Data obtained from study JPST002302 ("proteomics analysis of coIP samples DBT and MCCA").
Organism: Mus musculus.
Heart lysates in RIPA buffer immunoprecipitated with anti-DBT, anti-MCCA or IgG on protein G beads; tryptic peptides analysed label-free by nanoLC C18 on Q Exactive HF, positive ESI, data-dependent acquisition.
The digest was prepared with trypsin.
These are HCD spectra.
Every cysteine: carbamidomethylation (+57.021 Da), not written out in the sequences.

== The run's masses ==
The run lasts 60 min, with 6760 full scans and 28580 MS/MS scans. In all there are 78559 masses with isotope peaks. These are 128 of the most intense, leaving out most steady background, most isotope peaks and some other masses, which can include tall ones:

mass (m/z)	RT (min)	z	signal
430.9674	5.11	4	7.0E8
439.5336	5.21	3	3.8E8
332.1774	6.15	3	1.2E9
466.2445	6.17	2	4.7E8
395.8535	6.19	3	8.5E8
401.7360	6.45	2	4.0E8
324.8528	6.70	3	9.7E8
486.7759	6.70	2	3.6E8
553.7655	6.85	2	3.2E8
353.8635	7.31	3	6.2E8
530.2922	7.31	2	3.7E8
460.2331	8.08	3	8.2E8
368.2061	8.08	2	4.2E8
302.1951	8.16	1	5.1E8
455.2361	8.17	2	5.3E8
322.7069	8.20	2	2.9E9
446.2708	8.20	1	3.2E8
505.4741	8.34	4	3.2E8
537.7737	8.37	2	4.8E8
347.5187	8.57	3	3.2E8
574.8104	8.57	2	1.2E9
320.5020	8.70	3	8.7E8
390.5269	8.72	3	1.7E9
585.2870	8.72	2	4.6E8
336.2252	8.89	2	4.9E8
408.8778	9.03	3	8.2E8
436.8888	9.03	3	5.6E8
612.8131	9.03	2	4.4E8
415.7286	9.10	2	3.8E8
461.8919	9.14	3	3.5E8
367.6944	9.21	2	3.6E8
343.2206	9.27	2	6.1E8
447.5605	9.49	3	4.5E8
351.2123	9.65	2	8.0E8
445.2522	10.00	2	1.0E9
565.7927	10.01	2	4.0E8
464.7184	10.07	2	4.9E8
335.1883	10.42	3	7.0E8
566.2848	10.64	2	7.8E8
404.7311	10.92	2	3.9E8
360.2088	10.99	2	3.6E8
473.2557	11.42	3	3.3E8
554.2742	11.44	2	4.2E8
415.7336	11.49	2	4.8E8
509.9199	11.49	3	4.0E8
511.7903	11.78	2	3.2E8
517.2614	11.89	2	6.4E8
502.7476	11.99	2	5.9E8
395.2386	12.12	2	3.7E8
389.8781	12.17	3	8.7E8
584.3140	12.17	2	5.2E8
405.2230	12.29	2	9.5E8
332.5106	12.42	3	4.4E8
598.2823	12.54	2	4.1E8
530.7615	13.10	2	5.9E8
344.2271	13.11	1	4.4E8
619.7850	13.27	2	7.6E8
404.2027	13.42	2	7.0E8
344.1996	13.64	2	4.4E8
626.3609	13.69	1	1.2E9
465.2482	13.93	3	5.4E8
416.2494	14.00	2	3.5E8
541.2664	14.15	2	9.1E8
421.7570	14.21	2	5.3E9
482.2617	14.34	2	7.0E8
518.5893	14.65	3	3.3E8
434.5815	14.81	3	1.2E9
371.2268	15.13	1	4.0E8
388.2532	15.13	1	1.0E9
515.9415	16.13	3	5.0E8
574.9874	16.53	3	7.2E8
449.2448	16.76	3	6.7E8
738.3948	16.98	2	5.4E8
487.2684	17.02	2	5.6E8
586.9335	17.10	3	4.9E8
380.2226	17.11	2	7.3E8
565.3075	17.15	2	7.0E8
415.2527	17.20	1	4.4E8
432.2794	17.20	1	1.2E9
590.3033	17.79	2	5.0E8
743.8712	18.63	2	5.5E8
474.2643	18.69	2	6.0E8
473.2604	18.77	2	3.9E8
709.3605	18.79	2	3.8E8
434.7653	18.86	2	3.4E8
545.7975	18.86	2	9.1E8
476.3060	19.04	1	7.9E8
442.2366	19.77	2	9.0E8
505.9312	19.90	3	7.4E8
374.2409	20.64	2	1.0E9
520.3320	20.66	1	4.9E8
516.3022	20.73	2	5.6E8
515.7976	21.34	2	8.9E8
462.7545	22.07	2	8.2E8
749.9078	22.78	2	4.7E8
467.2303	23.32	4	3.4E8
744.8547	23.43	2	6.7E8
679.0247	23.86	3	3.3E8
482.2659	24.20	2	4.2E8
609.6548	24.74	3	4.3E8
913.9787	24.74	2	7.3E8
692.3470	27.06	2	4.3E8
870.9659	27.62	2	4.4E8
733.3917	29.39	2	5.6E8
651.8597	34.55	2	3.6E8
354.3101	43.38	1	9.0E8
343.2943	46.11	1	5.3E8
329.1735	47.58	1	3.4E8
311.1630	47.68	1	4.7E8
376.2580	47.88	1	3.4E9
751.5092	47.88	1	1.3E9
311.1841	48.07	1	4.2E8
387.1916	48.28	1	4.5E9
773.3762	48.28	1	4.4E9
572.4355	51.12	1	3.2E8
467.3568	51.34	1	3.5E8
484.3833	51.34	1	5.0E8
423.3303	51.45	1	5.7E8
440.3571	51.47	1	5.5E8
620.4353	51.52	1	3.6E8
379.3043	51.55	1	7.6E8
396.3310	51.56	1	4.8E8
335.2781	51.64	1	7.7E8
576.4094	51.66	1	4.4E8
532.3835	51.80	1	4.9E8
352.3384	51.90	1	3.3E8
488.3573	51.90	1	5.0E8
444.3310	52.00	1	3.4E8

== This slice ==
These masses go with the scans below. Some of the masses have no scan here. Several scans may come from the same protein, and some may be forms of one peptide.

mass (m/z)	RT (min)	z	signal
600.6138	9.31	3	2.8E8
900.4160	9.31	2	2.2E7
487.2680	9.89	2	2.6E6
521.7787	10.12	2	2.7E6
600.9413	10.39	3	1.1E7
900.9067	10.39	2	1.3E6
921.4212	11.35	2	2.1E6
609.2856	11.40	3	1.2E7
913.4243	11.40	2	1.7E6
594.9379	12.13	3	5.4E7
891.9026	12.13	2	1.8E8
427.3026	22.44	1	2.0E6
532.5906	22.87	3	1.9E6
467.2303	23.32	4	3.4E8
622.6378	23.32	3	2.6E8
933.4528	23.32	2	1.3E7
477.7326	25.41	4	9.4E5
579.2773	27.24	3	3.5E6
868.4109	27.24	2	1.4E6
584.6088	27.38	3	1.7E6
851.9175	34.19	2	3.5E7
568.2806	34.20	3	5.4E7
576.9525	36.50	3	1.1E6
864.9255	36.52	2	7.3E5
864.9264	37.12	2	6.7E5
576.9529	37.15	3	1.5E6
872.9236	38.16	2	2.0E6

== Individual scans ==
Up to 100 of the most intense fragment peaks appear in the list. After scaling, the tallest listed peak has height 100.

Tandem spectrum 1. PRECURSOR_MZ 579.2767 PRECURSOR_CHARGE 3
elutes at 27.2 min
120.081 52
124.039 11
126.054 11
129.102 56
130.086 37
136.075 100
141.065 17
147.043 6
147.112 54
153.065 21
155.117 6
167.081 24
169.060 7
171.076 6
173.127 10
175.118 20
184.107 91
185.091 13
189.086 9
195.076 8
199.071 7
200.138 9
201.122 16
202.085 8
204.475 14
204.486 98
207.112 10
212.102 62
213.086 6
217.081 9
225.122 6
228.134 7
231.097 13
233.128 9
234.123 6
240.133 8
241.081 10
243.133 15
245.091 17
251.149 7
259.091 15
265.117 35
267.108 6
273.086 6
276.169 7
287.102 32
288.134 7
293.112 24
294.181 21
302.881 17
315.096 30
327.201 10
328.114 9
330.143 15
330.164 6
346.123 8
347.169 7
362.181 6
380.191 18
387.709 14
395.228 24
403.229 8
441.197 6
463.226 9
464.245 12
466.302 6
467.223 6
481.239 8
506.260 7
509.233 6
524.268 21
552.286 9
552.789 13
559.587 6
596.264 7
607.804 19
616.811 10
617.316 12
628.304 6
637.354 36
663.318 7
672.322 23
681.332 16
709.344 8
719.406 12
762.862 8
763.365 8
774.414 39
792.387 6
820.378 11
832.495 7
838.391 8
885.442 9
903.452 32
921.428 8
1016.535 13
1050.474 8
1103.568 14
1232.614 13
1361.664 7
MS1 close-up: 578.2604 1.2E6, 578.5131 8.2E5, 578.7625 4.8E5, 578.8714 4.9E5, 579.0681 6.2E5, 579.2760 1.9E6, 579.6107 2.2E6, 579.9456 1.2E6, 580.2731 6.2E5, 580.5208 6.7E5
Putative peptide: [Delta:H(2)C(2)]-NAYEESLEHLETFK (prob. 85%)
From: Myosin-6 (Myh6, Q02566) (or a close relative)
Peak identities:
| m/z | ion |
|---|---|
| 120.081 | imm. F |
| 129.102 | y1-H2O+ |
| 130.086 | y1-NH3+ |
| 136.075 | imm. Y |
| 141.065 | b1+ |
| 147.112 | y1+ |
| 173.127 | internal SL-CO |
| 184.107 | a2+ |
| 189.086 | internal ES-CO |
| 195.076 | b2-NH3+ |
| 199.071 | internal ES-H2O |
| 201.122 | internal SL |
| 212.102 | b2+ |
| 213.086 | internal ET-H2O |
| 217.081 | internal ES |
| 225.122 | internal LE-H2O |
| 231.097 | internal ET |
| 241.081 | internal EE-H2O |
| 243.133 | internal LE |
| 251.149 | internal HL |
| 259.091 | internal EE |
| 265.117 | internal YE-CO |
| 267.108 | internal EH |
| 276.169 | y2-H2O+ |
| 293.112 | internal YE |
| 294.181 | y2+ |
| 328.114 | internal EES-H2O |
| 330.164 | internal ESL |
| 346.123 | internal EES |
| 347.169 | a3+ |
| 362.181 | internal LEH-H2O |
| 380.191 | internal LEH |
| 387.709 | y6++ |
| 395.228 | y3+ |
| 467.223 | internal SLEH |
| 481.239 | internal HLET |
| 506.260 | y4-H2O+ |
| 509.233 | internal EHLE |
| 524.268 | y4+ |
| 552.286 | y9++ |
| 552.789 | y9++ isotope |
| 607.804 | y10-H2O++ |
| 616.811 | y10++ |
| 617.316 | y10++ isotope |
| 637.354 | y5+ |
| 672.322 | y11-H2O++ |
| 681.332 | y11++ |
| 762.862 | y12++ |
| 763.365 | y12++ isotope |
| 774.414 | y6+ |
| 885.442 | y7-H2O+ |
| 903.452 | y7+ |
| 1016.535 | y8+ |
| 1103.568 | y9+ |
| 1232.614 | y10+ |
| 1361.664 | y11+ |

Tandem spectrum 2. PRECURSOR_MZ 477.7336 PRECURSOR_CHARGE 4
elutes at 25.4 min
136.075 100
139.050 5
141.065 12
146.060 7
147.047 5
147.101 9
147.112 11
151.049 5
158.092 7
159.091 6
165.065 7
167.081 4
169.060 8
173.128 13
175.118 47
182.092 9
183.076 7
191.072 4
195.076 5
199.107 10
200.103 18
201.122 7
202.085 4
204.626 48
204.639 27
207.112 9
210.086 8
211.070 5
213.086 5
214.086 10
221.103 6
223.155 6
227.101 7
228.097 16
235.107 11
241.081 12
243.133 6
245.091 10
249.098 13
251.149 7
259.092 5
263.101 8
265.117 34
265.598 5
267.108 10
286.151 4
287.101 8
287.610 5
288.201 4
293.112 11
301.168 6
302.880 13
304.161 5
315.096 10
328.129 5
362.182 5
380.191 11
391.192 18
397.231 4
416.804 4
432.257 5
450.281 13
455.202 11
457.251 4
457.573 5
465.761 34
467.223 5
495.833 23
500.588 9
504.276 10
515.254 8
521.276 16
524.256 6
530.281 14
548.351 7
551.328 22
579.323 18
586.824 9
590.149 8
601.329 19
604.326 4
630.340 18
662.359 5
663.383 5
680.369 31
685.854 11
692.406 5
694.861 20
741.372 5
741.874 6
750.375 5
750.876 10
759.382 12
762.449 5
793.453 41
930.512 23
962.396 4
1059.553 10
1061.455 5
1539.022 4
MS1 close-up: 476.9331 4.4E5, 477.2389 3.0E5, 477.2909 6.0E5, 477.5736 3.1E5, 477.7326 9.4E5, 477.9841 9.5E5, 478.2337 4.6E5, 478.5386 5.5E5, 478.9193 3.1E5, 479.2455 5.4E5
Putative peptide: [Acetyl]-NAYEESLEHLETFKR (prob. 75%)
From: Myosin-6 (Myh6, Q02566) (or a close relative), if the peptide is right
Peak identities:
| m/z | ion |
|---|---|
| 136.075 | imm. Y |
| 158.092 | y1-NH3+ |
| 173.128 | internal SL-CO |
| 175.118 | y1+ |
| 200.103 | a2+ |
| 201.122 | internal SL |
| 207.112 | internal AY-CO |
| 210.086 | b2-H2O+ |
| 211.070 | b2-NH3+ |
| 223.155 | internal HL-CO |
| 228.097 | b2+ |
| 235.107 | internal AY |
| 241.081 | internal EE-H2O |
| 243.133 | internal LE |
| 249.098 | internal EH-H2O |
| 251.149 | internal HL |
| 259.092 | internal EE |
| 265.117 | internal YE-CO |
| 267.108 | internal EH |
| 293.112 | internal YE |
| 380.191 | y12++++ |
| 397.231 | y6++ |
| 450.281 | y3+ |
| 457.251 | y7-NH3++ |
| 465.761 | y7++ |
| 467.223 | internal SLEH |
| 521.276 | y8-H2O++ |
| 530.281 | y8++ |
| 551.328 | y4+ |
| 586.824 | y9++ |
| 630.340 | y10++ |
| 662.359 | y5-H2O+ |
| 680.369 | y5+ |
| 685.854 | y11-H2O++ |
| 694.861 | y11++ |
| 750.375 | y12-H2O++ |
| 759.382 | y12++ |
| 793.453 | y6+ |
| 930.512 | y7+ |
| 1059.553 | y8+ |

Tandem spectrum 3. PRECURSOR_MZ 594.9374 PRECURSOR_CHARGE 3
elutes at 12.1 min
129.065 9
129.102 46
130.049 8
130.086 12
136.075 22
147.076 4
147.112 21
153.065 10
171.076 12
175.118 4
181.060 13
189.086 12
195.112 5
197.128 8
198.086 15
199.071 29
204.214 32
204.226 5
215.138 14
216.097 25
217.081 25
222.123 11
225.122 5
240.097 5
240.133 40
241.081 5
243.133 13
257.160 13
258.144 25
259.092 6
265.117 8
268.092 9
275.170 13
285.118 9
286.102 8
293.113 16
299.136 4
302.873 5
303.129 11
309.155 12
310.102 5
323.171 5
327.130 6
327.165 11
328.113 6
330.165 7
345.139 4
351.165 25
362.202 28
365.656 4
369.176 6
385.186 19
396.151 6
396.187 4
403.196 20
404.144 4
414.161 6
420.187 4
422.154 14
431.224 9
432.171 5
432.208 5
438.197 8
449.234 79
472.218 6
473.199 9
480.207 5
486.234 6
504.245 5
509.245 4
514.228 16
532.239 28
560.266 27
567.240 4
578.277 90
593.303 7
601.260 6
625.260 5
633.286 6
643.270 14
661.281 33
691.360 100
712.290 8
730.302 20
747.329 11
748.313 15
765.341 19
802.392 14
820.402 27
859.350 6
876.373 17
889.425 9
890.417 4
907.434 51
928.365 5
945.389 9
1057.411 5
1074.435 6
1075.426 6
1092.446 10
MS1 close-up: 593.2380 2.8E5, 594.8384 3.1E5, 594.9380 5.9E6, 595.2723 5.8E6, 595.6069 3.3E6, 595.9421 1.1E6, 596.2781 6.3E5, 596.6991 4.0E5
Putative peptide: [Gln->pyro-Glu]-QKYEESQSELESSQK (prob. 99%)
From: Myosin-6 (Myh6, Q02566) (or a close relative)
Peak identities:
| m/z | ion |
|---|---|
| 129.102 | y1-H2O+ |
| 130.086 | y1-NH3+ |
| 136.075 | imm. Y |
| 147.112 | y1+ |
| 189.086 | internal ES-CO |
| 198.086 | internal SQ-H2O |
| 199.071 | internal ES-H2O |
| 215.138 | internal EL-CO |
| 216.097 | internal SQ |
| 217.081 | internal ES |
| 222.123 | b2-H2O+ |
| 225.122 | y4++ |
| 240.133 | b2+ |
| 241.081 | internal EE-H2O |
| 243.133 | internal EL |
| 257.160 | y2-H2O+ |
| 258.144 | y2-NH3+ |
| 259.092 | internal EE |
| 265.117 | internal YE-CO |
| 275.170 | y2+ |
| 285.118 | internal SQS-H2O |
| 293.113 | internal YE |
| 303.129 | internal SQS |
| 327.130 | internal ESQ-H2O |
| 330.165 | internal SEL |
| 345.139 | internal ESQ |
| 362.202 | y3+ |
| 365.656 | b6-H2O++ |
| 385.186 | b3-H2O+ |
| 403.196 | b3+ |
| 404.144 | internal YEE-H2O |
| 422.154 | internal YEE |
| 431.224 | y4-H2O+ |
| 432.171 | internal ESQS |
| 432.208 | y4-NH3+ |
| 449.234 | y4+ |
| 473.199 | b8-H2O++ |
| 504.245 | a4+ |
| 509.245 | y9-H2O++ |
| 514.228 | b4-H2O+ |
| 532.239 | b4+ |
| 560.266 | y5-H2O+ |
| 578.277 | y5+ |
| 633.286 | a5+ |
| 643.270 | b5-H2O+ |
| 661.281 | b5+ |
| 691.360 | y6+ |
| 730.302 | b6-H2O+ |
| 748.313 | b6+ |
| 802.392 | y7-H2O+ |
| 820.402 | y7+ |
| 859.350 | b7-NH3+ |
| 876.373 | b7+ |
| 889.425 | y8-H2O+ |
| 907.434 | y8+ |
| 945.389 | b8-H2O+ |
| 1074.435 | b9-H2O+ |
| 1075.426 | b9-NH3+ |
| 1092.446 | b9+ |

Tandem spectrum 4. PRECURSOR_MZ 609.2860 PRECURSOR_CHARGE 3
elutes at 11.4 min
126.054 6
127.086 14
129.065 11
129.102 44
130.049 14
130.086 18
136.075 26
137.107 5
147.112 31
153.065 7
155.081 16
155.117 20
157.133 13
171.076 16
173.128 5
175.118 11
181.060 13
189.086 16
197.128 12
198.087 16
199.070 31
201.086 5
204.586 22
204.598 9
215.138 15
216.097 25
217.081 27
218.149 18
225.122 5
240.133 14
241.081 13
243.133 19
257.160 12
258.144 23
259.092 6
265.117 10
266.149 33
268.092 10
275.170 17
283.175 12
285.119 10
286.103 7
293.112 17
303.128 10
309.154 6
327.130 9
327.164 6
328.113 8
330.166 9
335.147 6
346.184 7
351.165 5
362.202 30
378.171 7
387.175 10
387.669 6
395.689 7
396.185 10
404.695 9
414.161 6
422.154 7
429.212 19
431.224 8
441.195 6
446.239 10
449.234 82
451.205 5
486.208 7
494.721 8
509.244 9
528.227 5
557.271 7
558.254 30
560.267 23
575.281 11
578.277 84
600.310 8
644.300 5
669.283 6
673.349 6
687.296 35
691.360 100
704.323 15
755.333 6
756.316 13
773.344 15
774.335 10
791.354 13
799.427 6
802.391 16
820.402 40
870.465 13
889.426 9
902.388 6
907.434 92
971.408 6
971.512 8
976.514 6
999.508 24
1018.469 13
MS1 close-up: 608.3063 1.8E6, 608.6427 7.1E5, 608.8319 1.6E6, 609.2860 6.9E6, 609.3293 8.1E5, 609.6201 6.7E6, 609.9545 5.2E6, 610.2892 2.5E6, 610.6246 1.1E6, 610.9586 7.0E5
Against scan 3, this peptide measures about 43.05 Da heavier. The peaks in common include scan 3's y2+, y3+, y4+, y4++, y5+, y6+, y7+ and y8+. Shifted by that mass: that scan's b2+ to 283.175, b3+ to 446.239, b4+ to 575.281, b5+ to 704.323, b6+ to 791.354.
Putative peptide: [Delta:H(2)C(2)]-QKYEESQSELESSQK (prob. 90%)
From: Myosin-6 (Myh6, Q02566) (or a close relative)
Peak identities:
| m/z | ion |
|---|---|
| 127.086 | a1+ |
| 129.102 | y1-H2O+ |
| 130.086 | y1-NH3+ |
| 136.075 | imm. Y |
| 147.112 | y1+ |
| 155.081 | b1+ |
| 189.086 | internal ES-CO |
| 198.087 | internal SQ-H2O |
| 199.070 | internal ES-H2O |
| 215.138 | internal EL-CO |
| 216.097 | internal SQ |
| 217.081 | internal ES |
| 225.122 | y4++ |
| 241.081 | internal EE-H2O |
| 243.133 | internal EL |
| 257.160 | y2-H2O+ |
| 258.144 | y2-NH3+ |
| 259.092 | internal EE |
| 265.117 | internal YE-CO |
| 266.149 | b2-NH3+ |
| 275.170 | y2+ |
| 283.175 | b2+ |
| 285.119 | internal SQS-H2O |
| 293.112 | internal YE |
| 303.128 | internal SQS |
| 330.166 | internal SEL |
| 346.184 | y6++ |
| 362.202 | y3+ |
| 387.175 | b6-H2O++ |
| 387.669 | b6-NH3++ |
| 396.185 | b6++ |
| 422.154 | internal YEE |
| 429.212 | b3-NH3+ |
| 431.224 | y4-H2O+ |
| 446.239 | b3+ |
| 449.234 | y4+ |
| 451.205 | b7-H2O++ |
| 494.721 | b8-H2O++ |
| 509.244 | y9-H2O++ |
| 557.271 | b4-H2O+ |
| 558.254 | b4-NH3+ |
| 560.267 | y5-H2O+ |
| 575.281 | b4+ |
| 578.277 | y5+ |
| 673.349 | y6-H2O+ |
| 687.296 | b5-NH3+ |
| 691.360 | y6+ |
| 704.323 | b5+ |
| 773.344 | b6-H2O+ |
| 774.335 | b6-NH3+ |
| 791.354 | b6+ |
| 802.391 | y7-H2O+ |
| 820.402 | y7+ |
| 889.426 | y8-H2O+ |
| 902.388 | b7-NH3+ |
| 907.434 | y8+ |
| 1018.469 | y9-NH3+ |

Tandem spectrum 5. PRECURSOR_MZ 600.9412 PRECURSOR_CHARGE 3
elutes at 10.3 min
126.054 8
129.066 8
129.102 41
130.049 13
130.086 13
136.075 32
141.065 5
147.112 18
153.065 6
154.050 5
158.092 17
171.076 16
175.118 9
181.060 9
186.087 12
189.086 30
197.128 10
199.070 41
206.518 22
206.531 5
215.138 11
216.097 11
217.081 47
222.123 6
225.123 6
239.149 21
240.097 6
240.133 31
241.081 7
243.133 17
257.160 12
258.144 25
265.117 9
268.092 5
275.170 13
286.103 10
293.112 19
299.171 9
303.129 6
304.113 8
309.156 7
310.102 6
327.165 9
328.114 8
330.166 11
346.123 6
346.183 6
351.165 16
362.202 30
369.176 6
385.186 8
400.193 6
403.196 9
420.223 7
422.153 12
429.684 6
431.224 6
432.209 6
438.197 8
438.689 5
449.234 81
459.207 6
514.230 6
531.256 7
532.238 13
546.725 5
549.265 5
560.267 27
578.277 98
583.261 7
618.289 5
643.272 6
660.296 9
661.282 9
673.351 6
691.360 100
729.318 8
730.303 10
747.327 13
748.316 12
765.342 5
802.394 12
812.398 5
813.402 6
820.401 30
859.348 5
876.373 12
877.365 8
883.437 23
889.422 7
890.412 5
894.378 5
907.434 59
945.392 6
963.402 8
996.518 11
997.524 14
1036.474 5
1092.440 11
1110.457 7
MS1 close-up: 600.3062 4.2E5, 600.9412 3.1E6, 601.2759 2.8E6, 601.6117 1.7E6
Compared with scan 3, the neutral mass is about 18.01 Da heavier. The peaks in common include scan 3's y2+, y3+, y4+, y4++, y5+, y6+, y7+ and y8+. Moved by the same mass: that scan's b7+ to 894.378, b9+ to 1110.457.
Putative peptide: QKYEESQ[Deamidated]SELESSQK (prob. 99%)
From: Myosin-6 (Myh6, Q02566) (or a close relative)
Peak identities:
| m/z | ion |
|---|---|
| 129.102 | y1-H2O+ |
| 130.086 | y1-NH3+ |
| 136.075 | imm. Y |
| 147.112 | y1+ |
| 189.086 | internal ES-CO |
| 199.070 | internal ES-H2O |
| 215.138 | internal EL-CO |
| 216.097 | internal SQ |
| 217.081 | internal ES |
| 225.123 | y4++ |
| 239.149 | b2-H2O+ |
| 240.133 | b2-NH3+ |
| 243.133 | internal EL |
| 257.160 | b2+ |
| 258.144 | y2-NH3+ |
| 265.117 | internal YE-CO |
| 275.170 | y2+ |
| 286.103 | internal SQ[Deamidated]S-H2O |
| 293.112 | internal YE |
| 303.129 | internal SSQ |
| 304.113 | internal SQ[Deamidated]S |
| 328.114 | internal EES-H2O |
| 330.166 | internal SEL |
| 346.123 | internal EES |
| 346.183 | y6++ |
| 362.202 | y3+ |
| 403.196 | b3-NH3+ |
| 420.223 | b3+ |
| 422.153 | internal YEE |
| 431.224 | y4-H2O+ |
| 432.209 | y4-NH3+ |
| 438.689 | b7-H2O++ |
| 449.234 | y4+ |
| 459.207 | internal Q[Deamidated]SEL |
| 531.256 | b4-H2O+ |
| 532.238 | b4-NH3+ |
| 546.725 | b9-H2O++ |
| 549.265 | b4+ |
| 560.267 | y5-H2O+ |
| 578.277 | y5+ |
| 660.296 | b5-H2O+ |
| 661.282 | b5-NH3+ |
| 673.351 | y6-H2O+ |
| 691.360 | y6+ |
| 747.327 | b6-H2O+ |
| 748.316 | b6-NH3+ |
| 765.342 | b6+ |
| 802.394 | y7-H2O+ |
| 820.401 | y7+ |
| 876.373 | b7-H2O+ |
| 889.422 | y8-H2O+ |
| 890.412 | y8-NH3+ |
| 894.378 | b7+ |
| 907.434 | y8+ |
| 963.402 | b8-H2O+ |
| 1036.474 | y9+ |
| 1092.440 | b9-H2O+ |
| 1110.457 | b9+ |

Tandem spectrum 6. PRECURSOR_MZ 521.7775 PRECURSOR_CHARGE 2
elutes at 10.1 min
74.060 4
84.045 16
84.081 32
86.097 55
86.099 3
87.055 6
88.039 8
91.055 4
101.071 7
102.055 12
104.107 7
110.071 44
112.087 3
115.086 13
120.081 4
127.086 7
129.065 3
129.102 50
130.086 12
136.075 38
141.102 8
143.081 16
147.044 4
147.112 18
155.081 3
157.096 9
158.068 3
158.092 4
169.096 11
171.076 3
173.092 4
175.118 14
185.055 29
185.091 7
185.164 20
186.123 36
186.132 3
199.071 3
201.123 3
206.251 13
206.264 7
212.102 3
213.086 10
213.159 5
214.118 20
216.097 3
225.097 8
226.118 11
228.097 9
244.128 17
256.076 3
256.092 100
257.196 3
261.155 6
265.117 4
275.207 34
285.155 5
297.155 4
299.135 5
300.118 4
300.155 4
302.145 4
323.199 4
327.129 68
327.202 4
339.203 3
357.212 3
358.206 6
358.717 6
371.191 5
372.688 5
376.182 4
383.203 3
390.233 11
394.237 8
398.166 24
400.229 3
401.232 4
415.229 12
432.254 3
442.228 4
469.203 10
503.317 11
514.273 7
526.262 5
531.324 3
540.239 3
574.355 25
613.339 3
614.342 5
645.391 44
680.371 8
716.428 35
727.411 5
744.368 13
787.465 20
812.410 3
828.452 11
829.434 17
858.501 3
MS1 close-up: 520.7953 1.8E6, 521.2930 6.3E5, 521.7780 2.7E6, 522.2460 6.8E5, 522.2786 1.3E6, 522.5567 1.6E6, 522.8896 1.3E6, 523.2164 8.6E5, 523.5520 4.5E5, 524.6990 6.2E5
Putative peptide: SN[Ammonia-loss]AAAAALDKK (prob. 75%)
From: Myosin-6 (Myh6, Q02566) (or a close relative), if the peptide is right
Peak identities:
| m/z | ion |
|---|---|
| 84.081 | imm. K-NH3 |
| 86.097 | imm. L/I |
| 88.039 | imm. D |
| 115.086 | internal AA-CO |
| 129.102 | y1-H2O+ |
| 130.086 | y1-NH3+ |
| 143.081 | internal AA |
| 147.112 | y1+ |
| 185.055 | b2+ |
| 214.118 | internal AAA |
| 228.097 | a3+ |
| 244.128 | internal DK |
| 256.092 | b3+ |
| 257.196 | y2-H2O+ |
| 275.207 | y2+ |
| 285.155 | internal AAAA |
| 299.135 | a4+ |
| 300.155 | internal ALD |
| 323.199 | y6++ |
| 327.129 | b4+ |
| 327.202 | internal AAAL |
| 357.212 | internal LDK |
| 358.717 | y7++ |
| 371.191 | internal AALD |
| 390.233 | y3+ |
| 394.237 | y8++ |
| 398.166 | b5+ |
| 469.203 | b6+ |
| 503.317 | y4+ |
| 540.239 | b7+ |
| 574.355 | y5+ |
| 645.391 | y6+ |
| 716.428 | y7+ |
| 787.465 | y8+ |
| 858.501 | y9+ |

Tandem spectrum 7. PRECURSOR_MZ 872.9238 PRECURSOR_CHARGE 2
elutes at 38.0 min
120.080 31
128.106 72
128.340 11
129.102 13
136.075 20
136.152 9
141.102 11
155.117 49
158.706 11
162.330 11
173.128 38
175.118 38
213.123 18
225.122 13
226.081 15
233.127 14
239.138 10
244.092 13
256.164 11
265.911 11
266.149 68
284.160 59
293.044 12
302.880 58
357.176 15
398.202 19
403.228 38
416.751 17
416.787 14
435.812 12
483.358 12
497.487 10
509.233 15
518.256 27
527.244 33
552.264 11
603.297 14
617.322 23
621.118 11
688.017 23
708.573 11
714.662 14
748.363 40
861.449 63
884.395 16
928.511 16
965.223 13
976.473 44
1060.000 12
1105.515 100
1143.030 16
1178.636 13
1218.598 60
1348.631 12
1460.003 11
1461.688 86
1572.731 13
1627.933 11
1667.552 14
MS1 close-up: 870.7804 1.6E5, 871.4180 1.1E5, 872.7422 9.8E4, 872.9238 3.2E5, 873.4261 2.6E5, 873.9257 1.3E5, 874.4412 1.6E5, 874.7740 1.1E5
Putative peptide: [Acetyl]-LQNEIEDLMVDVER (prob. 75%)
From: Myosin-6 (Myh6, Q02566) (or a close relative), if the peptide is right
Peak identities:
| m/z | ion |
|---|---|
| 128.106 | a1+ |
| 175.118 | y1+ |
| 226.081 | internal NE-H2O |
| 244.092 | internal NE |
| 256.164 | a2+ |
| 266.149 | b2-H2O+ |
| 284.160 | b2+ |
| 357.176 | internal NEI |
| 398.202 | b3+ |
| 403.228 | y3+ |
| 509.233 | b4-H2O+ |
| 518.256 | y4+ |
| 527.244 | b4+ |
| 617.322 | y5+ |
| 748.363 | y6+ |
| 861.449 | y7+ |
| 884.395 | b7+ |
| 976.473 | y8+ |
| 1105.515 | y9+ |
| 1218.598 | y10+ |
| 1461.688 | y12+ |

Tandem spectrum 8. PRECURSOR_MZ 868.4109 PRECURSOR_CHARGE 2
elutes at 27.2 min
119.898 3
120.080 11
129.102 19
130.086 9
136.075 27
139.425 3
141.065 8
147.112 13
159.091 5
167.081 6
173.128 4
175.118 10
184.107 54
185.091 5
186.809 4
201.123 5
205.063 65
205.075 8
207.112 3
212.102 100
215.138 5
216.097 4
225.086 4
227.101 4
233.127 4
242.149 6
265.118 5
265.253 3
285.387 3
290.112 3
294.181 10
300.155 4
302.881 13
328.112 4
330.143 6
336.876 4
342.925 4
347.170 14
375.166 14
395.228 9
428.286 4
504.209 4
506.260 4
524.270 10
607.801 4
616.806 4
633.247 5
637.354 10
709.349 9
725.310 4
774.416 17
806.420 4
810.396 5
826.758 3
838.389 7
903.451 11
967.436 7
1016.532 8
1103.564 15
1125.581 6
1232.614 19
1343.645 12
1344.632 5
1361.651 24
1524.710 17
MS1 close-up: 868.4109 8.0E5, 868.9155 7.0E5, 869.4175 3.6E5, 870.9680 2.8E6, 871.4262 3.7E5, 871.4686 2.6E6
The same neutral mass as scan 1, in a different charge state and at about the same time. Recurring here: that scan's y5+, y6+, y7+, y8+, y9+, y10+, y10++ and y11+.
Putative peptide: [Delta:H(2)C(2)]-NAYEESLEHLETFK (prob. 90%)
From: Myosin-6 (Myh6, Q02566) (or a close relative)
Peak identities:
| m/z | ion |
|---|---|
| 120.080 | imm. F |
| 129.102 | y1-H2O+ |
| 130.086 | y1-NH3+ |
| 136.075 | imm. Y |
| 141.065 | b1+ |
| 147.112 | y1+ |
| 173.128 | internal SL-CO |
| 184.107 | a2+ |
| 201.123 | internal SL |
| 212.102 | b2+ |
| 294.181 | y2+ |
| 347.170 | a3+ |
| 375.166 | b3+ |
| 395.228 | y3+ |
| 504.209 | b4+ |
| 506.260 | y4-H2O+ |
| 524.270 | y4+ |
| 607.801 | y10-H2O++ |
| 616.806 | y10++ |
| 633.247 | b5+ |
| 637.354 | y5+ |
| 774.416 | y6+ |
| 903.451 | y7+ |
| 1016.532 | y8+ |
| 1103.564 | y9+ |
| 1232.614 | y10+ |
| 1343.645 | y11-H2O+ |
| 1344.632 | y11-NH3+ |
| 1361.651 | y11+ |
| 1524.710 | y12+ |

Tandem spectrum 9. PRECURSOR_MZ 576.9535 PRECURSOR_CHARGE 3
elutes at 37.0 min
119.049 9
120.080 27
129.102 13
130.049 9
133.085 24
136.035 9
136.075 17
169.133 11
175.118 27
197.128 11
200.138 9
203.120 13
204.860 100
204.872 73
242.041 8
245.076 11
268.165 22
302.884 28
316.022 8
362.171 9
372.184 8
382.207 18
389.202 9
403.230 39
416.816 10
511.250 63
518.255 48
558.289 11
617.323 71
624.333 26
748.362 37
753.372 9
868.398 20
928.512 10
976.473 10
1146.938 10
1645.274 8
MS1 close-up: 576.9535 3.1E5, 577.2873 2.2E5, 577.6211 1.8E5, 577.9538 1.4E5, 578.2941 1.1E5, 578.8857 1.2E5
Putative peptide: [Delta:H(2)C(2)]-LQNEIEDLMVDVER (prob. 90%)
From: Myosin-6 (Myh6, Q02566) (or a close relative)
Peak identities:
| m/z | ion |
|---|---|
| 175.118 | y1+ |
| 245.076 | internal ED |
| 268.165 | b2+ |
| 382.207 | b3+ |
| 403.230 | y3+ |
| 511.250 | b4+ |
| 518.255 | y4+ |
| 617.323 | y5+ |
| 624.333 | b5+ |
| 748.362 | y6+ |
| 753.372 | b6+ |
| 868.398 | b7+ |
| 976.473 | y8+ |

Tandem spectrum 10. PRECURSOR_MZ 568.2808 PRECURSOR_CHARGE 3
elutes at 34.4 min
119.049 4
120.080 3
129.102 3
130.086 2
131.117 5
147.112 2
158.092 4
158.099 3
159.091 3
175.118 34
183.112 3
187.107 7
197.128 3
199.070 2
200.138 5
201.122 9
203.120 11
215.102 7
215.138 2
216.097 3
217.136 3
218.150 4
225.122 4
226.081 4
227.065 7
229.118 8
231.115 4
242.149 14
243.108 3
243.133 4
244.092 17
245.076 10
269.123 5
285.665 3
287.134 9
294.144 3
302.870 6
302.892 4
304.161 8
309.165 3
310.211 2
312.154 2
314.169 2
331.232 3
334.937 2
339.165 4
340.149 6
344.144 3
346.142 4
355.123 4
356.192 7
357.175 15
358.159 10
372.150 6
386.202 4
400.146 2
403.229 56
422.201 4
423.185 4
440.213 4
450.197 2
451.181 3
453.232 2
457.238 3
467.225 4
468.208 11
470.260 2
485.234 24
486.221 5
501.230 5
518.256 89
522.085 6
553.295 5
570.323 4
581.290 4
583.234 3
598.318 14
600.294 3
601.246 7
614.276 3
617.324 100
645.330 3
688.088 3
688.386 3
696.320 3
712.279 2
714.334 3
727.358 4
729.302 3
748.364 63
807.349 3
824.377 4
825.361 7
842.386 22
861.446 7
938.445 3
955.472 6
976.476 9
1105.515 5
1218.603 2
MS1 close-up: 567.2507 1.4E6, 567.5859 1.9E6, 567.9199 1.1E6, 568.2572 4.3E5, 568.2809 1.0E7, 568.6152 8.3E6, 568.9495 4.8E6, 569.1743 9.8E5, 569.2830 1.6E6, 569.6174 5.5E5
Relative to scan 9, this peptide measures about 26.02 Da lighter. The peaks in common include scan 9's y1+, y3+, y4+, y5+, y6+ and y8+. Shifted by that mass: scan 9's b2+ to 242.149, b3+ to 356.192, b4+ to 485.234, b5+ to 598.318, b6+ to 727.358.
Putative peptide: LQNEIEDLMVDVER (prob. 99%)
From: Myosin-6 (Myh6, Q02566) (or a close relative)
Peak identities:
| m/z | ion |
|---|---|
| 158.092 | y1-NH3+ |
| 175.118 | y1+ |
| 187.107 | internal VD-CO |
| 201.122 | internal DL-CO |
| 203.120 | internal MV-CO |
| 215.102 | internal VD |
| 215.138 | internal EI-CO |
| 216.097 | internal NE-CO |
| 225.122 | b2-NH3+ |
| 226.081 | internal NE-H2O |
| 227.065 | internal ED-H2O |
| 229.118 | internal DL |
| 231.115 | internal MV |
| 242.149 | b2+ |
| 243.108 | internal QN |
| 243.133 | internal EI |
| 244.092 | internal NE |
| 245.076 | internal ED |
| 287.134 | y2-NH3+ |
| 304.161 | y2+ |
| 309.165 | y5++ |
| 314.169 | internal VDV |
| 339.165 | b3-NH3+ |
| 340.149 | internal IED-H2O |
| 344.144 | internal DVE |
| 346.142 | internal MVD |
| 356.192 | b3+ |
| 357.175 | internal NEI |
| 358.159 | internal IED |
| 372.150 | internal QNE |
| 386.202 | y3-NH3+ |
| 403.229 | y3+ |
| 457.238 | a4+ |
| 467.225 | b4-H2O+ |
| 468.208 | b4-NH3+ |
| 485.234 | b4+ |
| 486.221 | internal NEIE |
| 501.230 | y4-NH3+ |
| 518.256 | y4+ |
| 570.323 | a5+ |
| 581.290 | b5-NH3+ |
| 598.318 | b5+ |
| 600.294 | y5-NH3+ |
| 617.324 | y5+ |
| 727.358 | b6+ |
| 748.364 | y6+ |
| 824.377 | b7-H2O+ |
| 825.361 | b7-NH3+ |
| 842.386 | b7+ |
| 861.446 | y7+ |
| 938.445 | b8-NH3+ |
| 955.472 | b8+ |
| 976.476 | y8+ |
| 1105.515 | y9+ |
| 1218.603 | y10+ |

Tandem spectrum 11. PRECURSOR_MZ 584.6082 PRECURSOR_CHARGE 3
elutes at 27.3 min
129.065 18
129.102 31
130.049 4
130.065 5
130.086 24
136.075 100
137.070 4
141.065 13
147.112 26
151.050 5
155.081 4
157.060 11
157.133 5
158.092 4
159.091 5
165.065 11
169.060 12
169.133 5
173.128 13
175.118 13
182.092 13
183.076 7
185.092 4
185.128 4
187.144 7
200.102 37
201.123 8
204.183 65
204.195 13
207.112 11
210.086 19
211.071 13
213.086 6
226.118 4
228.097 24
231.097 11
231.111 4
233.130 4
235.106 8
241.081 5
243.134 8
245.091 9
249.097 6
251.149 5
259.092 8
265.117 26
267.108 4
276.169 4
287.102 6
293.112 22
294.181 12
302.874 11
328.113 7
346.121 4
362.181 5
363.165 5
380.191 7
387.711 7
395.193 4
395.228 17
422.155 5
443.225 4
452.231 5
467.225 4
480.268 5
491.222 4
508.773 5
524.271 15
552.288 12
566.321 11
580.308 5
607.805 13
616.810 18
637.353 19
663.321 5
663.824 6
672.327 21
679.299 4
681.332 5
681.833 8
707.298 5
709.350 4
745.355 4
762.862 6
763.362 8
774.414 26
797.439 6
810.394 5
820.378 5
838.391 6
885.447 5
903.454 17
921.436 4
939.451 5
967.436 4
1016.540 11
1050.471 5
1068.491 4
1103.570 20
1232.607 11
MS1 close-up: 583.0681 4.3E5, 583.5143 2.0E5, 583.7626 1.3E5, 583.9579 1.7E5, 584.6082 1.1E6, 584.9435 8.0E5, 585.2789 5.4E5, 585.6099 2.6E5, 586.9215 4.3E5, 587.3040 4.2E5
Relative to scan 1, the neutral mass is about 15.99 Da heavier. Shared peaks include scan 1's y7+, y8+, y9+, y9++, y10+, y10++, y11++ and y12++. Shifted by that mass: that scan's b1+ to 157.060, b2+ to 228.097.
Putative peptide: [Acetyl]-NAYEESLEHLETFK (prob. 80%)
From: Myosin-6 (Myh6, Q02566) (or a close relative), if the peptide is right
Peak identities:
| m/z | ion |
|---|---|
| 129.065 | a1+ |
| 129.102 | y1-H2O+ |
| 130.086 | y1-NH3+ |
| 136.075 | imm. Y |
| 147.112 | y1+ |
| 157.060 | b1+ |
| 173.128 | internal SL-CO |
| 200.102 | a2+ |
| 201.123 | internal SL |
| 207.112 | internal AY-CO |
| 210.086 | b2-H2O+ |
| 211.071 | b2-NH3+ |
| 213.086 | internal ET-H2O |
| 228.097 | b2+ |
| 231.097 | internal ET |
| 235.106 | internal AY |
| 241.081 | internal EE-H2O |
| 243.134 | internal LE |
| 249.097 | internal EH-H2O |
| 251.149 | internal HL |
| 259.092 | internal EE |
| 265.117 | internal YE-CO |
| 267.108 | internal EH |
| 276.169 | y2-H2O+ |
| 293.112 | internal YE |
| 294.181 | y2+ |
| 328.113 | internal EES-H2O |
| 346.121 | internal EES |
| 362.181 | internal LEH-H2O |
| 363.165 | a3+ |
| 380.191 | internal LEH |
| 387.711 | y6++ |
| 395.228 | y3+ |
| 422.155 | internal YEE |
| 443.225 | y7-H2O++ |
| 452.231 | y7++ |
| 467.225 | internal SLEH |
| 508.773 | y8++ |
| 524.271 | y4+ |
| 552.288 | y9++ |
| 607.805 | y10-H2O++ |
| 616.810 | y10++ |
| 637.353 | y5+ |
| 672.327 | y11-H2O++ |
| 679.299 | b11++ |
| 681.332 | y11++ |
| 681.833 | y11++ isotope |
| 762.862 | y12++ |
| 763.362 | y12++ isotope |
| 774.414 | y6+ |
| 885.447 | y7-H2O+ |
| 903.454 | y7+ |
| 1016.540 | y8+ |
| 1103.570 | y9+ |
| 1232.607 | y10+ |

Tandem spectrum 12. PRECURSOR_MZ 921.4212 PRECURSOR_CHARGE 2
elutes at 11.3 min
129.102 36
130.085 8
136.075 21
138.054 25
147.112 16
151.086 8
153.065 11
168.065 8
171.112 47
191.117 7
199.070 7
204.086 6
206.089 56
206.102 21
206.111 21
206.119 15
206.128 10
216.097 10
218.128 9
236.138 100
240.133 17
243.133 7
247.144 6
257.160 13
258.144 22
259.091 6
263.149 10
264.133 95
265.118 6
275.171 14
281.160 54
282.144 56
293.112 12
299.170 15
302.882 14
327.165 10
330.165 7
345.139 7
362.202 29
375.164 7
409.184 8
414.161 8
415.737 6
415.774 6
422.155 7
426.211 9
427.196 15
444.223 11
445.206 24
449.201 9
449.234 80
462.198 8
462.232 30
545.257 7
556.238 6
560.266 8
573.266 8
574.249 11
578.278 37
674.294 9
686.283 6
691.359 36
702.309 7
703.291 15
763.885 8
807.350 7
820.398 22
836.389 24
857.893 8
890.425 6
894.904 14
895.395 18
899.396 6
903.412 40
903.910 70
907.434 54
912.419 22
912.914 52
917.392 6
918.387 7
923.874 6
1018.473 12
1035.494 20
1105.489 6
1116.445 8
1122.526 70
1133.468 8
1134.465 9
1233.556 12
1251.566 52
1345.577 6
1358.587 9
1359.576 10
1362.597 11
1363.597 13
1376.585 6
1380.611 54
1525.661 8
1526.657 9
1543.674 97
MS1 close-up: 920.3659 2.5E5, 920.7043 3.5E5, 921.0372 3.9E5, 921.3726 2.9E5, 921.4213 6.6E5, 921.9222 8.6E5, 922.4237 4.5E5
Relative to scan 4, the neutral mass is about 15.99 Da heavier. The peaks in common include that scan's y1+, y2+, y3+, y4+, y5+, y6+, y7+ and y8+. Shifted by that mass: that scan's b2+ to 299.170, b3+ to 462.232, b6+ to 807.350.
Putative peptide: QK[Acetyl]YEESQSELESSQK (prob. 80%); else [Acetyl]-QKYEESQSELESSQK (prob. 10%)
From: Myosin-6 (Myh6, Q02566) (or a close relative)
Peak identities (first sequence):
| m/z | ion |
|---|---|
| 129.102 | y1-H2O+ |
| 130.085 | y1-NH3+ |
| 136.075 | imm. Y |
| 147.112 | y1+ |
| 216.097 | internal SQ |
| 243.133 | internal EL |
| 257.160 | y2-H2O+ |
| 258.144 | y2-NH3+ |
| 259.091 | internal EE |
| 265.118 | internal YE-CO |
| 275.171 | y2+ |
| 281.160 | b2-H2O+ |
| 282.144 | b2-NH3+ |
| 293.112 | internal YE |
| 299.170 | b2+ |
| 330.165 | internal SEL |
| 345.139 | internal ESQ |
| 362.202 | y3+ |
| 422.155 | internal YEE |
| 444.223 | b3-H2O+ |
| 445.206 | b3-NH3+ |
| 449.234 | y4+ |
| 462.232 | b3+ |
| 560.266 | y5-H2O+ |
| 573.266 | b4-H2O+ |
| 574.249 | b4-NH3+ |
| 578.278 | y5+ |
| 691.359 | y6+ |
| 702.309 | b5-H2O+ |
| 703.291 | b5-NH3+ |
| 807.350 | b6+ |
| 820.398 | y7+ |
| 907.434 | y8+ |
| 912.419 | parent-H2O++ |
| 912.914 | parent-NH3++ |
| 917.392 | b7-H2O+ |
| 918.387 | b7-NH3+ |
| 1018.473 | y9-NH3+ |
| 1035.494 | y9+ |
| 1105.489 | y10-NH3+ |
| 1122.526 | y10+ |
| 1133.468 | b9-H2O+ |
| 1134.465 | b9-NH3+ |
| 1233.556 | y11-H2O+ |
| 1251.566 | y11+ |
| 1362.597 | y12-H2O+ |
| 1363.597 | y12-H2O+ isotope |
| 1376.585 | b11-NH3+ |
| 1380.611 | y12+ |
| 1525.661 | y13-H2O+ |
| 1526.657 | y13-NH3+ |
| 1543.674 | y13+ |

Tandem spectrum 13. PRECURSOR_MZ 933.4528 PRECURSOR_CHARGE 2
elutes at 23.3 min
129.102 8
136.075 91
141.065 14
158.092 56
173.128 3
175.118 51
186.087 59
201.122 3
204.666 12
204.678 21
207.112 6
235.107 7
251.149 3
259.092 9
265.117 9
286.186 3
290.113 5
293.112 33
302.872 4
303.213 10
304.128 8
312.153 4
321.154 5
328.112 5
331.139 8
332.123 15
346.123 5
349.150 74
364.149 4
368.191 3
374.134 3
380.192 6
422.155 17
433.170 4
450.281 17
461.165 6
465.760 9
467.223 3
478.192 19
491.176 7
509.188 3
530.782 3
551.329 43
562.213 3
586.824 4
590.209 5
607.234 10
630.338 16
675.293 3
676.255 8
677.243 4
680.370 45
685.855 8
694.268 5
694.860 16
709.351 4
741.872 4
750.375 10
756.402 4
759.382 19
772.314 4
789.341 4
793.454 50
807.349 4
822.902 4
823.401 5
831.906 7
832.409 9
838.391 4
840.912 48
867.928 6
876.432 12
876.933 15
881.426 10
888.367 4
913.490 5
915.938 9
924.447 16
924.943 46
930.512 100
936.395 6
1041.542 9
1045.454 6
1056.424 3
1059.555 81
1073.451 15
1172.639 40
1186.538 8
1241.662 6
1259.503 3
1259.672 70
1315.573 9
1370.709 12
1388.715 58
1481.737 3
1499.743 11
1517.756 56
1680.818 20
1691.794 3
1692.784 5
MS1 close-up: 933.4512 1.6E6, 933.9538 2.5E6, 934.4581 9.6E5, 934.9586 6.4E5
Putative peptide: NAYEESLEHLETFKR (prob. 99%)
From: Myosin-6 (Myh6, Q02566) (or a close relative)
Peak identities:
| m/z | ion |
|---|---|
| 136.075 | imm. Y |
| 158.092 | a2+ |
| 173.128 | internal SL-CO |
| 175.118 | y1+ |
| 186.087 | b2+ |
| 201.122 | internal SL |
| 207.112 | internal AY-CO |
| 235.107 | internal AY |
| 251.149 | internal HL |
| 259.092 | internal EE |
| 265.117 | internal YE-CO |
| 286.186 | y2-NH3+ |
| 293.112 | internal YE |
| 303.213 | y2+ |
| 321.154 | a3+ |
| 328.112 | internal EES-H2O |
| 331.139 | b3-H2O+ |
| 332.123 | b3-NH3+ |
| 346.123 | internal EES |
| 349.150 | b3+ |
| 364.149 | internal AYE |
| 380.192 | internal LEH |
| 422.155 | internal YEE |
| 450.281 | y3+ |
| 461.165 | b4-NH3+ |
| 465.760 | y7++ |
| 467.223 | internal SLEH |
| 478.192 | b4+ |
| 509.188 | internal YEES |
| 551.329 | y4+ |
| 586.824 | y9++ |
| 590.209 | b5-NH3+ |
| 607.234 | b5+ |
| 630.338 | y10++ |
| 676.255 | b6-H2O+ |
| 677.243 | b6-NH3+ |
| 680.370 | y5+ |
| 685.855 | y11-H2O++ |
| 694.268 | b6+ |
| 694.860 | y11++ |
| 750.375 | y12-H2O++ |
| 759.382 | y12++ |
| 789.341 | b7-H2O+ |
| 793.454 | y6+ |
| 807.349 | b7+ |
| 831.906 | y13-H2O++ |
| 832.409 | y13-H2O++ isotope |
| 840.912 | y13++ |
| 876.432 | y14++ |
| 876.933 | y14++ isotope |
| 913.490 | y7-NH3+ |
| 924.447 | parent-H2O++ |
| 924.943 | parent-NH3++ |
| 930.512 | y7+ |
| 936.395 | b8+ |
| 1041.542 | y8-H2O+ |
| 1045.454 | a9+ |
| 1056.424 | b9-NH3+ |
| 1059.555 | y8+ |
| 1073.451 | b9+ |
| 1172.639 | y9+ |
| 1186.538 | b10+ |
| 1241.662 | y10-H2O+ |
| 1259.672 | y10+ |
| 1315.573 | b11+ |
| 1370.709 | y11-H2O+ |
| 1388.715 | y11+ |
| 1499.743 | y12-H2O+ |
| 1517.756 | y12+ |
| 1680.818 | y13+ |
| 1691.794 | b14+ |
| 1692.784 | b14+ isotope |

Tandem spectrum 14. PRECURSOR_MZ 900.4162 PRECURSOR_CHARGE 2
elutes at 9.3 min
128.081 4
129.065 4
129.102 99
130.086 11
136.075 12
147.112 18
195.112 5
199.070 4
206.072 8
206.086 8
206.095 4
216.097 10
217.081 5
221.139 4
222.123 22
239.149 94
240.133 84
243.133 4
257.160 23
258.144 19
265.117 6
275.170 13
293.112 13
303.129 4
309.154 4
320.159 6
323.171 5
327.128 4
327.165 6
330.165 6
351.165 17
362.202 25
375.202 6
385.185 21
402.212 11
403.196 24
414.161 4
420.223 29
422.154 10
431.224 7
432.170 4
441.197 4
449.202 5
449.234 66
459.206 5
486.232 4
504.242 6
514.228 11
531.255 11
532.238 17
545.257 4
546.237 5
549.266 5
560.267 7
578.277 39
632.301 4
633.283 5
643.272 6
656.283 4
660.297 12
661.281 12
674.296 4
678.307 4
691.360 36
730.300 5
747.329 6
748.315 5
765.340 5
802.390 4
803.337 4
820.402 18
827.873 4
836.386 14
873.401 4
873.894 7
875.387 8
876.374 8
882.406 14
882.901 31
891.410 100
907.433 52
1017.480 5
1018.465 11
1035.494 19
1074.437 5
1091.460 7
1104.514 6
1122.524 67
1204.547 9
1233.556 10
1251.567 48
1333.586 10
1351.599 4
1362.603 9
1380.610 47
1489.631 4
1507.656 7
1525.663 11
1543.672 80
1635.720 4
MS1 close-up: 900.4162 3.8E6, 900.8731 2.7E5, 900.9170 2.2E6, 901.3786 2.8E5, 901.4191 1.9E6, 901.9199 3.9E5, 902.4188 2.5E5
Relative to scan 5, this peptide measures about 0.98 Da lighter. The peaks in common include that scan's y1+, y2+, y3+, y4+, y5+, y6+, y7+ and y8+. Shifted by that mass: scan 5's y9+ to 1035.494.
Putative peptide: QKYEESQSELESSQK (prob. 99%)
From: Myosin-6 (Myh6, Q02566) (or a close relative)
Peak identities:
| m/z | ion |
|---|---|
| 129.102 | y1-H2O+ |
| 130.086 | y1-NH3+ |
| 136.075 | imm. Y |
| 147.112 | y1+ |
| 199.070 | internal ES-H2O |
| 216.097 | internal SQ |
| 217.081 | internal ES |
| 239.149 | b2-H2O+ |
| 240.133 | b2-NH3+ |
| 243.133 | internal EL |
| 257.160 | b2+ |
| 258.144 | y2-NH3+ |
| 265.117 | internal YE-CO |
| 275.170 | y2+ |
| 293.112 | internal YE |
| 303.129 | internal SQS |
| 330.165 | internal SEL |
| 362.202 | y3+ |
| 402.212 | b3-H2O+ |
| 403.196 | b3-NH3+ |
| 420.223 | b3+ |
| 422.154 | internal YEE |
| 431.224 | y4-H2O+ |
| 432.170 | internal ESQS |
| 449.234 | y4+ |
| 459.206 | internal SELE |
| 531.255 | b4-H2O+ |
| 532.238 | b4-NH3+ |
| 546.237 | b9-H2O++ |
| 549.266 | b4+ |
| 560.267 | y5-H2O+ |
| 578.277 | y5+ |
| 660.297 | b5-H2O+ |
| 661.281 | b5-NH3+ |
| 678.307 | b5+ |
| 691.360 | y6+ |
| 747.329 | b6-H2O+ |
| 748.315 | b6-NH3+ |
| 765.340 | b6+ |
| 802.390 | y7-H2O+ |
| 820.402 | y7+ |
| 827.873 | y14-NH3++ |
| 836.386 | y14++ |
| 875.387 | b7-H2O+ |
| 876.374 | b7-NH3+ |
| 891.410 | parent-H2O++ |
| 907.433 | y8+ |
| 1017.480 | y9-H2O+ |
| 1018.465 | y9-NH3+ |
| 1035.494 | y9+ |
| 1091.460 | b9-H2O+ |
| 1104.514 | y10-H2O+ |
| 1122.524 | y10+ |
| 1204.547 | b10-H2O+ |
| 1233.556 | y11-H2O+ |
| 1251.567 | y11+ |
| 1333.586 | b11-H2O+ |
| 1351.599 | b11+ |
| 1362.603 | y12-H2O+ |
| 1380.610 | y12+ |
| 1507.656 | b13-H2O+ |
| 1525.663 | b13+ |
| 1543.672 | y13+ |
| 1635.720 | b14-H2O+ |

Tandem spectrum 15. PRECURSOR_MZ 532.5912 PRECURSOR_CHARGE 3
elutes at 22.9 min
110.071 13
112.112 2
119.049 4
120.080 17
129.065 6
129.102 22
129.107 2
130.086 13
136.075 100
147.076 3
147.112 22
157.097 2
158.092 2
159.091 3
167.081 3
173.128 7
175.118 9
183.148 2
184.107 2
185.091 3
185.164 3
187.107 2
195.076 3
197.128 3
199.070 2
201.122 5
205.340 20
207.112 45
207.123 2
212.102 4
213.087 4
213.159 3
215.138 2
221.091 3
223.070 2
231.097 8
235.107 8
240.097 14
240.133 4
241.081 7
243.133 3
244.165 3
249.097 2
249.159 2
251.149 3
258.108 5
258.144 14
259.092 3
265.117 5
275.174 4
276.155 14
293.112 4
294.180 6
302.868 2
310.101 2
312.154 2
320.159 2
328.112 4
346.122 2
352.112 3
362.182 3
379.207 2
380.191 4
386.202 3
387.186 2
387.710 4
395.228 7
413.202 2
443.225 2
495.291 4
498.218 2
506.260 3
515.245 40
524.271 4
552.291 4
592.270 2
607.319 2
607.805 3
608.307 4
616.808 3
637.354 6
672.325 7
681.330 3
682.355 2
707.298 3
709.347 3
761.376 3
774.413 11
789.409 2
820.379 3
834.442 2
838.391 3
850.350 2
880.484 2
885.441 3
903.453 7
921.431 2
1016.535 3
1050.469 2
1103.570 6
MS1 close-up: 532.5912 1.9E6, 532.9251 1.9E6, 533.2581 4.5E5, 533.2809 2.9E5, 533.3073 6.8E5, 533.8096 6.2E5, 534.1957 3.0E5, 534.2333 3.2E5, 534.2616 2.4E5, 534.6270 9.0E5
Relative to scan 8, this peptide measures about 140.06 Da lighter. Shared peaks include that scan's y3+, y4+, y5+, y6+, y7+, y8+, y9+ and y10++. Moved by the same mass: scan 8's b3+ to 235.107 (b2+ here).
Putative peptide: AYEESLEHLETFK (prob. 99%)
From: Myosin-6 (Myh6, Q02566) (or a close relative)
Peak identities:
| m/z | ion |
|---|---|
| 110.071 | imm. H |
| 120.080 | imm. F |
| 129.102 | y1-H2O+ |
| 130.086 | y1-NH3+ |
| 136.075 | imm. Y |
| 147.112 | y1+ |
| 173.128 | internal SL-CO |
| 201.122 | internal SL |
| 207.112 | a2+ |
| 213.087 | internal ET-H2O |
| 215.138 | internal LE-CO |
| 231.097 | internal ET |
| 235.107 | b2+ |
| 241.081 | internal EE-H2O |
| 243.133 | internal LE |
| 251.149 | internal HL |
| 259.092 | internal EE |
| 265.117 | internal YE-CO |
| 293.112 | internal YE |
| 294.180 | y2+ |
| 328.112 | internal EES-H2O |
| 346.122 | internal EES |
| 362.182 | internal LEH-H2O |
| 380.191 | internal LEH |
| 387.710 | y6++ |
| 395.228 | y3+ |
| 443.225 | y7-H2O++ |
| 506.260 | y4-H2O+ |
| 524.271 | y4+ |
| 552.291 | y9++ |
| 592.270 | b10-H2O++ |
| 607.805 | y10-H2O++ |
| 608.307 | y10-H2O++ isotope |
| 616.808 | y10++ |
| 637.354 | y5+ |
| 672.325 | y11-H2O++ |
| 681.330 | y11++ |
| 774.413 | y6+ |
| 885.441 | y7-H2O+ |
| 903.453 | y7+ |
| 1016.535 | y8+ |
| 1103.570 | y9+ |

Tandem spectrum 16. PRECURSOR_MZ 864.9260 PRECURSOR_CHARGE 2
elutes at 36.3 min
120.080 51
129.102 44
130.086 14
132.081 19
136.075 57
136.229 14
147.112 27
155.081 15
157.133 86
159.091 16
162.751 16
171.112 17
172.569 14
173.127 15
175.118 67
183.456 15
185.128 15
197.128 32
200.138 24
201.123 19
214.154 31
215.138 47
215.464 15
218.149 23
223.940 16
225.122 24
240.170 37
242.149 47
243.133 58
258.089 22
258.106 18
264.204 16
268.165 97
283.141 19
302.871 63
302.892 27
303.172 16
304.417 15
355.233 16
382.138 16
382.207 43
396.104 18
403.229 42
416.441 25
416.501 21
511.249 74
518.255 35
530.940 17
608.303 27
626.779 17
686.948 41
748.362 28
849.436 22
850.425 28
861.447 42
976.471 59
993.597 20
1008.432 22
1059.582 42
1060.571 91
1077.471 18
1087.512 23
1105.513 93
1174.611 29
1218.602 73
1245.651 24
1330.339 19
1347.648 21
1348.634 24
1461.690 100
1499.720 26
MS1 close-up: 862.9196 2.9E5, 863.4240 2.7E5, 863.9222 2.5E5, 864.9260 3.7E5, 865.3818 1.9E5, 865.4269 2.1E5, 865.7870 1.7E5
The same neutral mass as scan 9, in a different charge state. Recurring here: that scan's b2+, b3+, b4+, y1+, y3+, y4+, y6+ and y8+.
Putative peptide: [Delta:H(2)C(2)]-LQNEIEDLMVDVER (prob. 90%)
From: Myosin-6 (Myh6, Q02566) (or a close relative)
Peak identities:
| m/z | ion |
|---|---|
| 175.118 | y1+ |
| 240.170 | a2+ |
| 268.165 | b2+ |
| 382.207 | b3+ |
| 403.229 | y3+ |
| 511.249 | b4+ |
| 518.255 | y4+ |
| 748.362 | y6+ |
| 861.447 | y7+ |
| 976.471 | y8+ |
| 1087.512 | y9-H2O+ |
| 1105.513 | y9+ |
| 1218.602 | y10+ |
| 1347.648 | y11+ |
| 1461.690 | y12+ |

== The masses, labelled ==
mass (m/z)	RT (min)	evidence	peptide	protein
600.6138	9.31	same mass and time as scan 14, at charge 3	QKYEESQSELESSQK	Myh6 (or a close relative)
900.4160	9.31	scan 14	QKYEESQSELESSQK	Myh6 (or a close relative)
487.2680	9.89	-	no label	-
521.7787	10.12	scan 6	SN[Ammonia-loss]AAAAALDKK (uncertain)	Myh6 (or a close relative), if the peptide is right
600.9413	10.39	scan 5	QKYEESQ[Deamidated]SELESSQK	Myh6 (or a close relative)
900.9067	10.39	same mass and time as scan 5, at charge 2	QKYEESQ[Deamidated]SELESSQK	Myh6 (or a close relative)
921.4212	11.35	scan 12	QK[Acetyl]YEESQSELESSQK (site uncertain)	Myh6 (or a close relative)
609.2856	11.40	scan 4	[Delta:H(2)C(2)]-QKYEESQSELESSQK	Myh6 (or a close relative)
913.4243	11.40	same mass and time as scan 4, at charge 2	[Delta:H(2)C(2)]-QKYEESQSELESSQK	Myh6 (or a close relative)
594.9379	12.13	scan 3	[Gln->pyro-Glu]-QKYEESQSELESSQK	Myh6 (or a close relative)
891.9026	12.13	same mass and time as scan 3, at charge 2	[Gln->pyro-Glu]-QKYEESQSELESSQK	Myh6 (or a close relative)
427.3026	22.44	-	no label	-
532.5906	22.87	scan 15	AYEESLEHLETFK	Myh6 (or a close relative)
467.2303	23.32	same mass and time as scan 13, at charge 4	NAYEESLEHLETFKR	Myh6 (or a close relative)
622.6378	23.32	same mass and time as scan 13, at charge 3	NAYEESLEHLETFKR	Myh6 (or a close relative)
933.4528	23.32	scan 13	NAYEESLEHLETFKR	Myh6 (or a close relative)
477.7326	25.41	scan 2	[Acetyl]-NAYEESLEHLETFKR (uncertain)	Myh6 (or a close relative), if the peptide is right
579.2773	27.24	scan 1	[Delta:H(2)C(2)]-NAYEESLEHLETFK	Myh6 (or a close relative)
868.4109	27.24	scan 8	[Delta:H(2)C(2)]-NAYEESLEHLETFK	Myh6 (or a close relative)
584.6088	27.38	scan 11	[Acetyl]-NAYEESLEHLETFK (uncertain)	Myh6 (or a close relative), if the peptide is right
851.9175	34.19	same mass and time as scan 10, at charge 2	LQNEIEDLMVDVER	Myh6 (or a close relative)
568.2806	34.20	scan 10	LQNEIEDLMVDVER	Myh6 (or a close relative)
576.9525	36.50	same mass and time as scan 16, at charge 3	[Delta:H(2)C(2)]-LQNEIEDLMVDVER	Myh6 (or a close relative)
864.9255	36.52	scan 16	[Delta:H(2)C(2)]-LQNEIEDLMVDVER	Myh6 (or a close relative)
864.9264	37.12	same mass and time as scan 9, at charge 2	[Delta:H(2)C(2)]-LQNEIEDLMVDVER	Myh6 (or a close relative)
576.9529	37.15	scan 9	[Delta:H(2)C(2)]-LQNEIEDLMVDVER	Myh6 (or a close relative)
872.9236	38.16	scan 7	[Acetyl]-LQNEIEDLMVDVER (uncertain)	Myh6 (or a close relative), if the peptide is right

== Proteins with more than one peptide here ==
- Scans 1, 3, 4, 5, 8, 9, 10, 12, 13, 14, 15 and 16: 5 peptides of Myosin-6 (Myh6, Q02566). These scans cover residues 1423-1436, 1460-1474 and 1488-1502 of its 1938 residues. Each could also come from a close relative. Scans 2, 6, 7 and 11 may belong here too.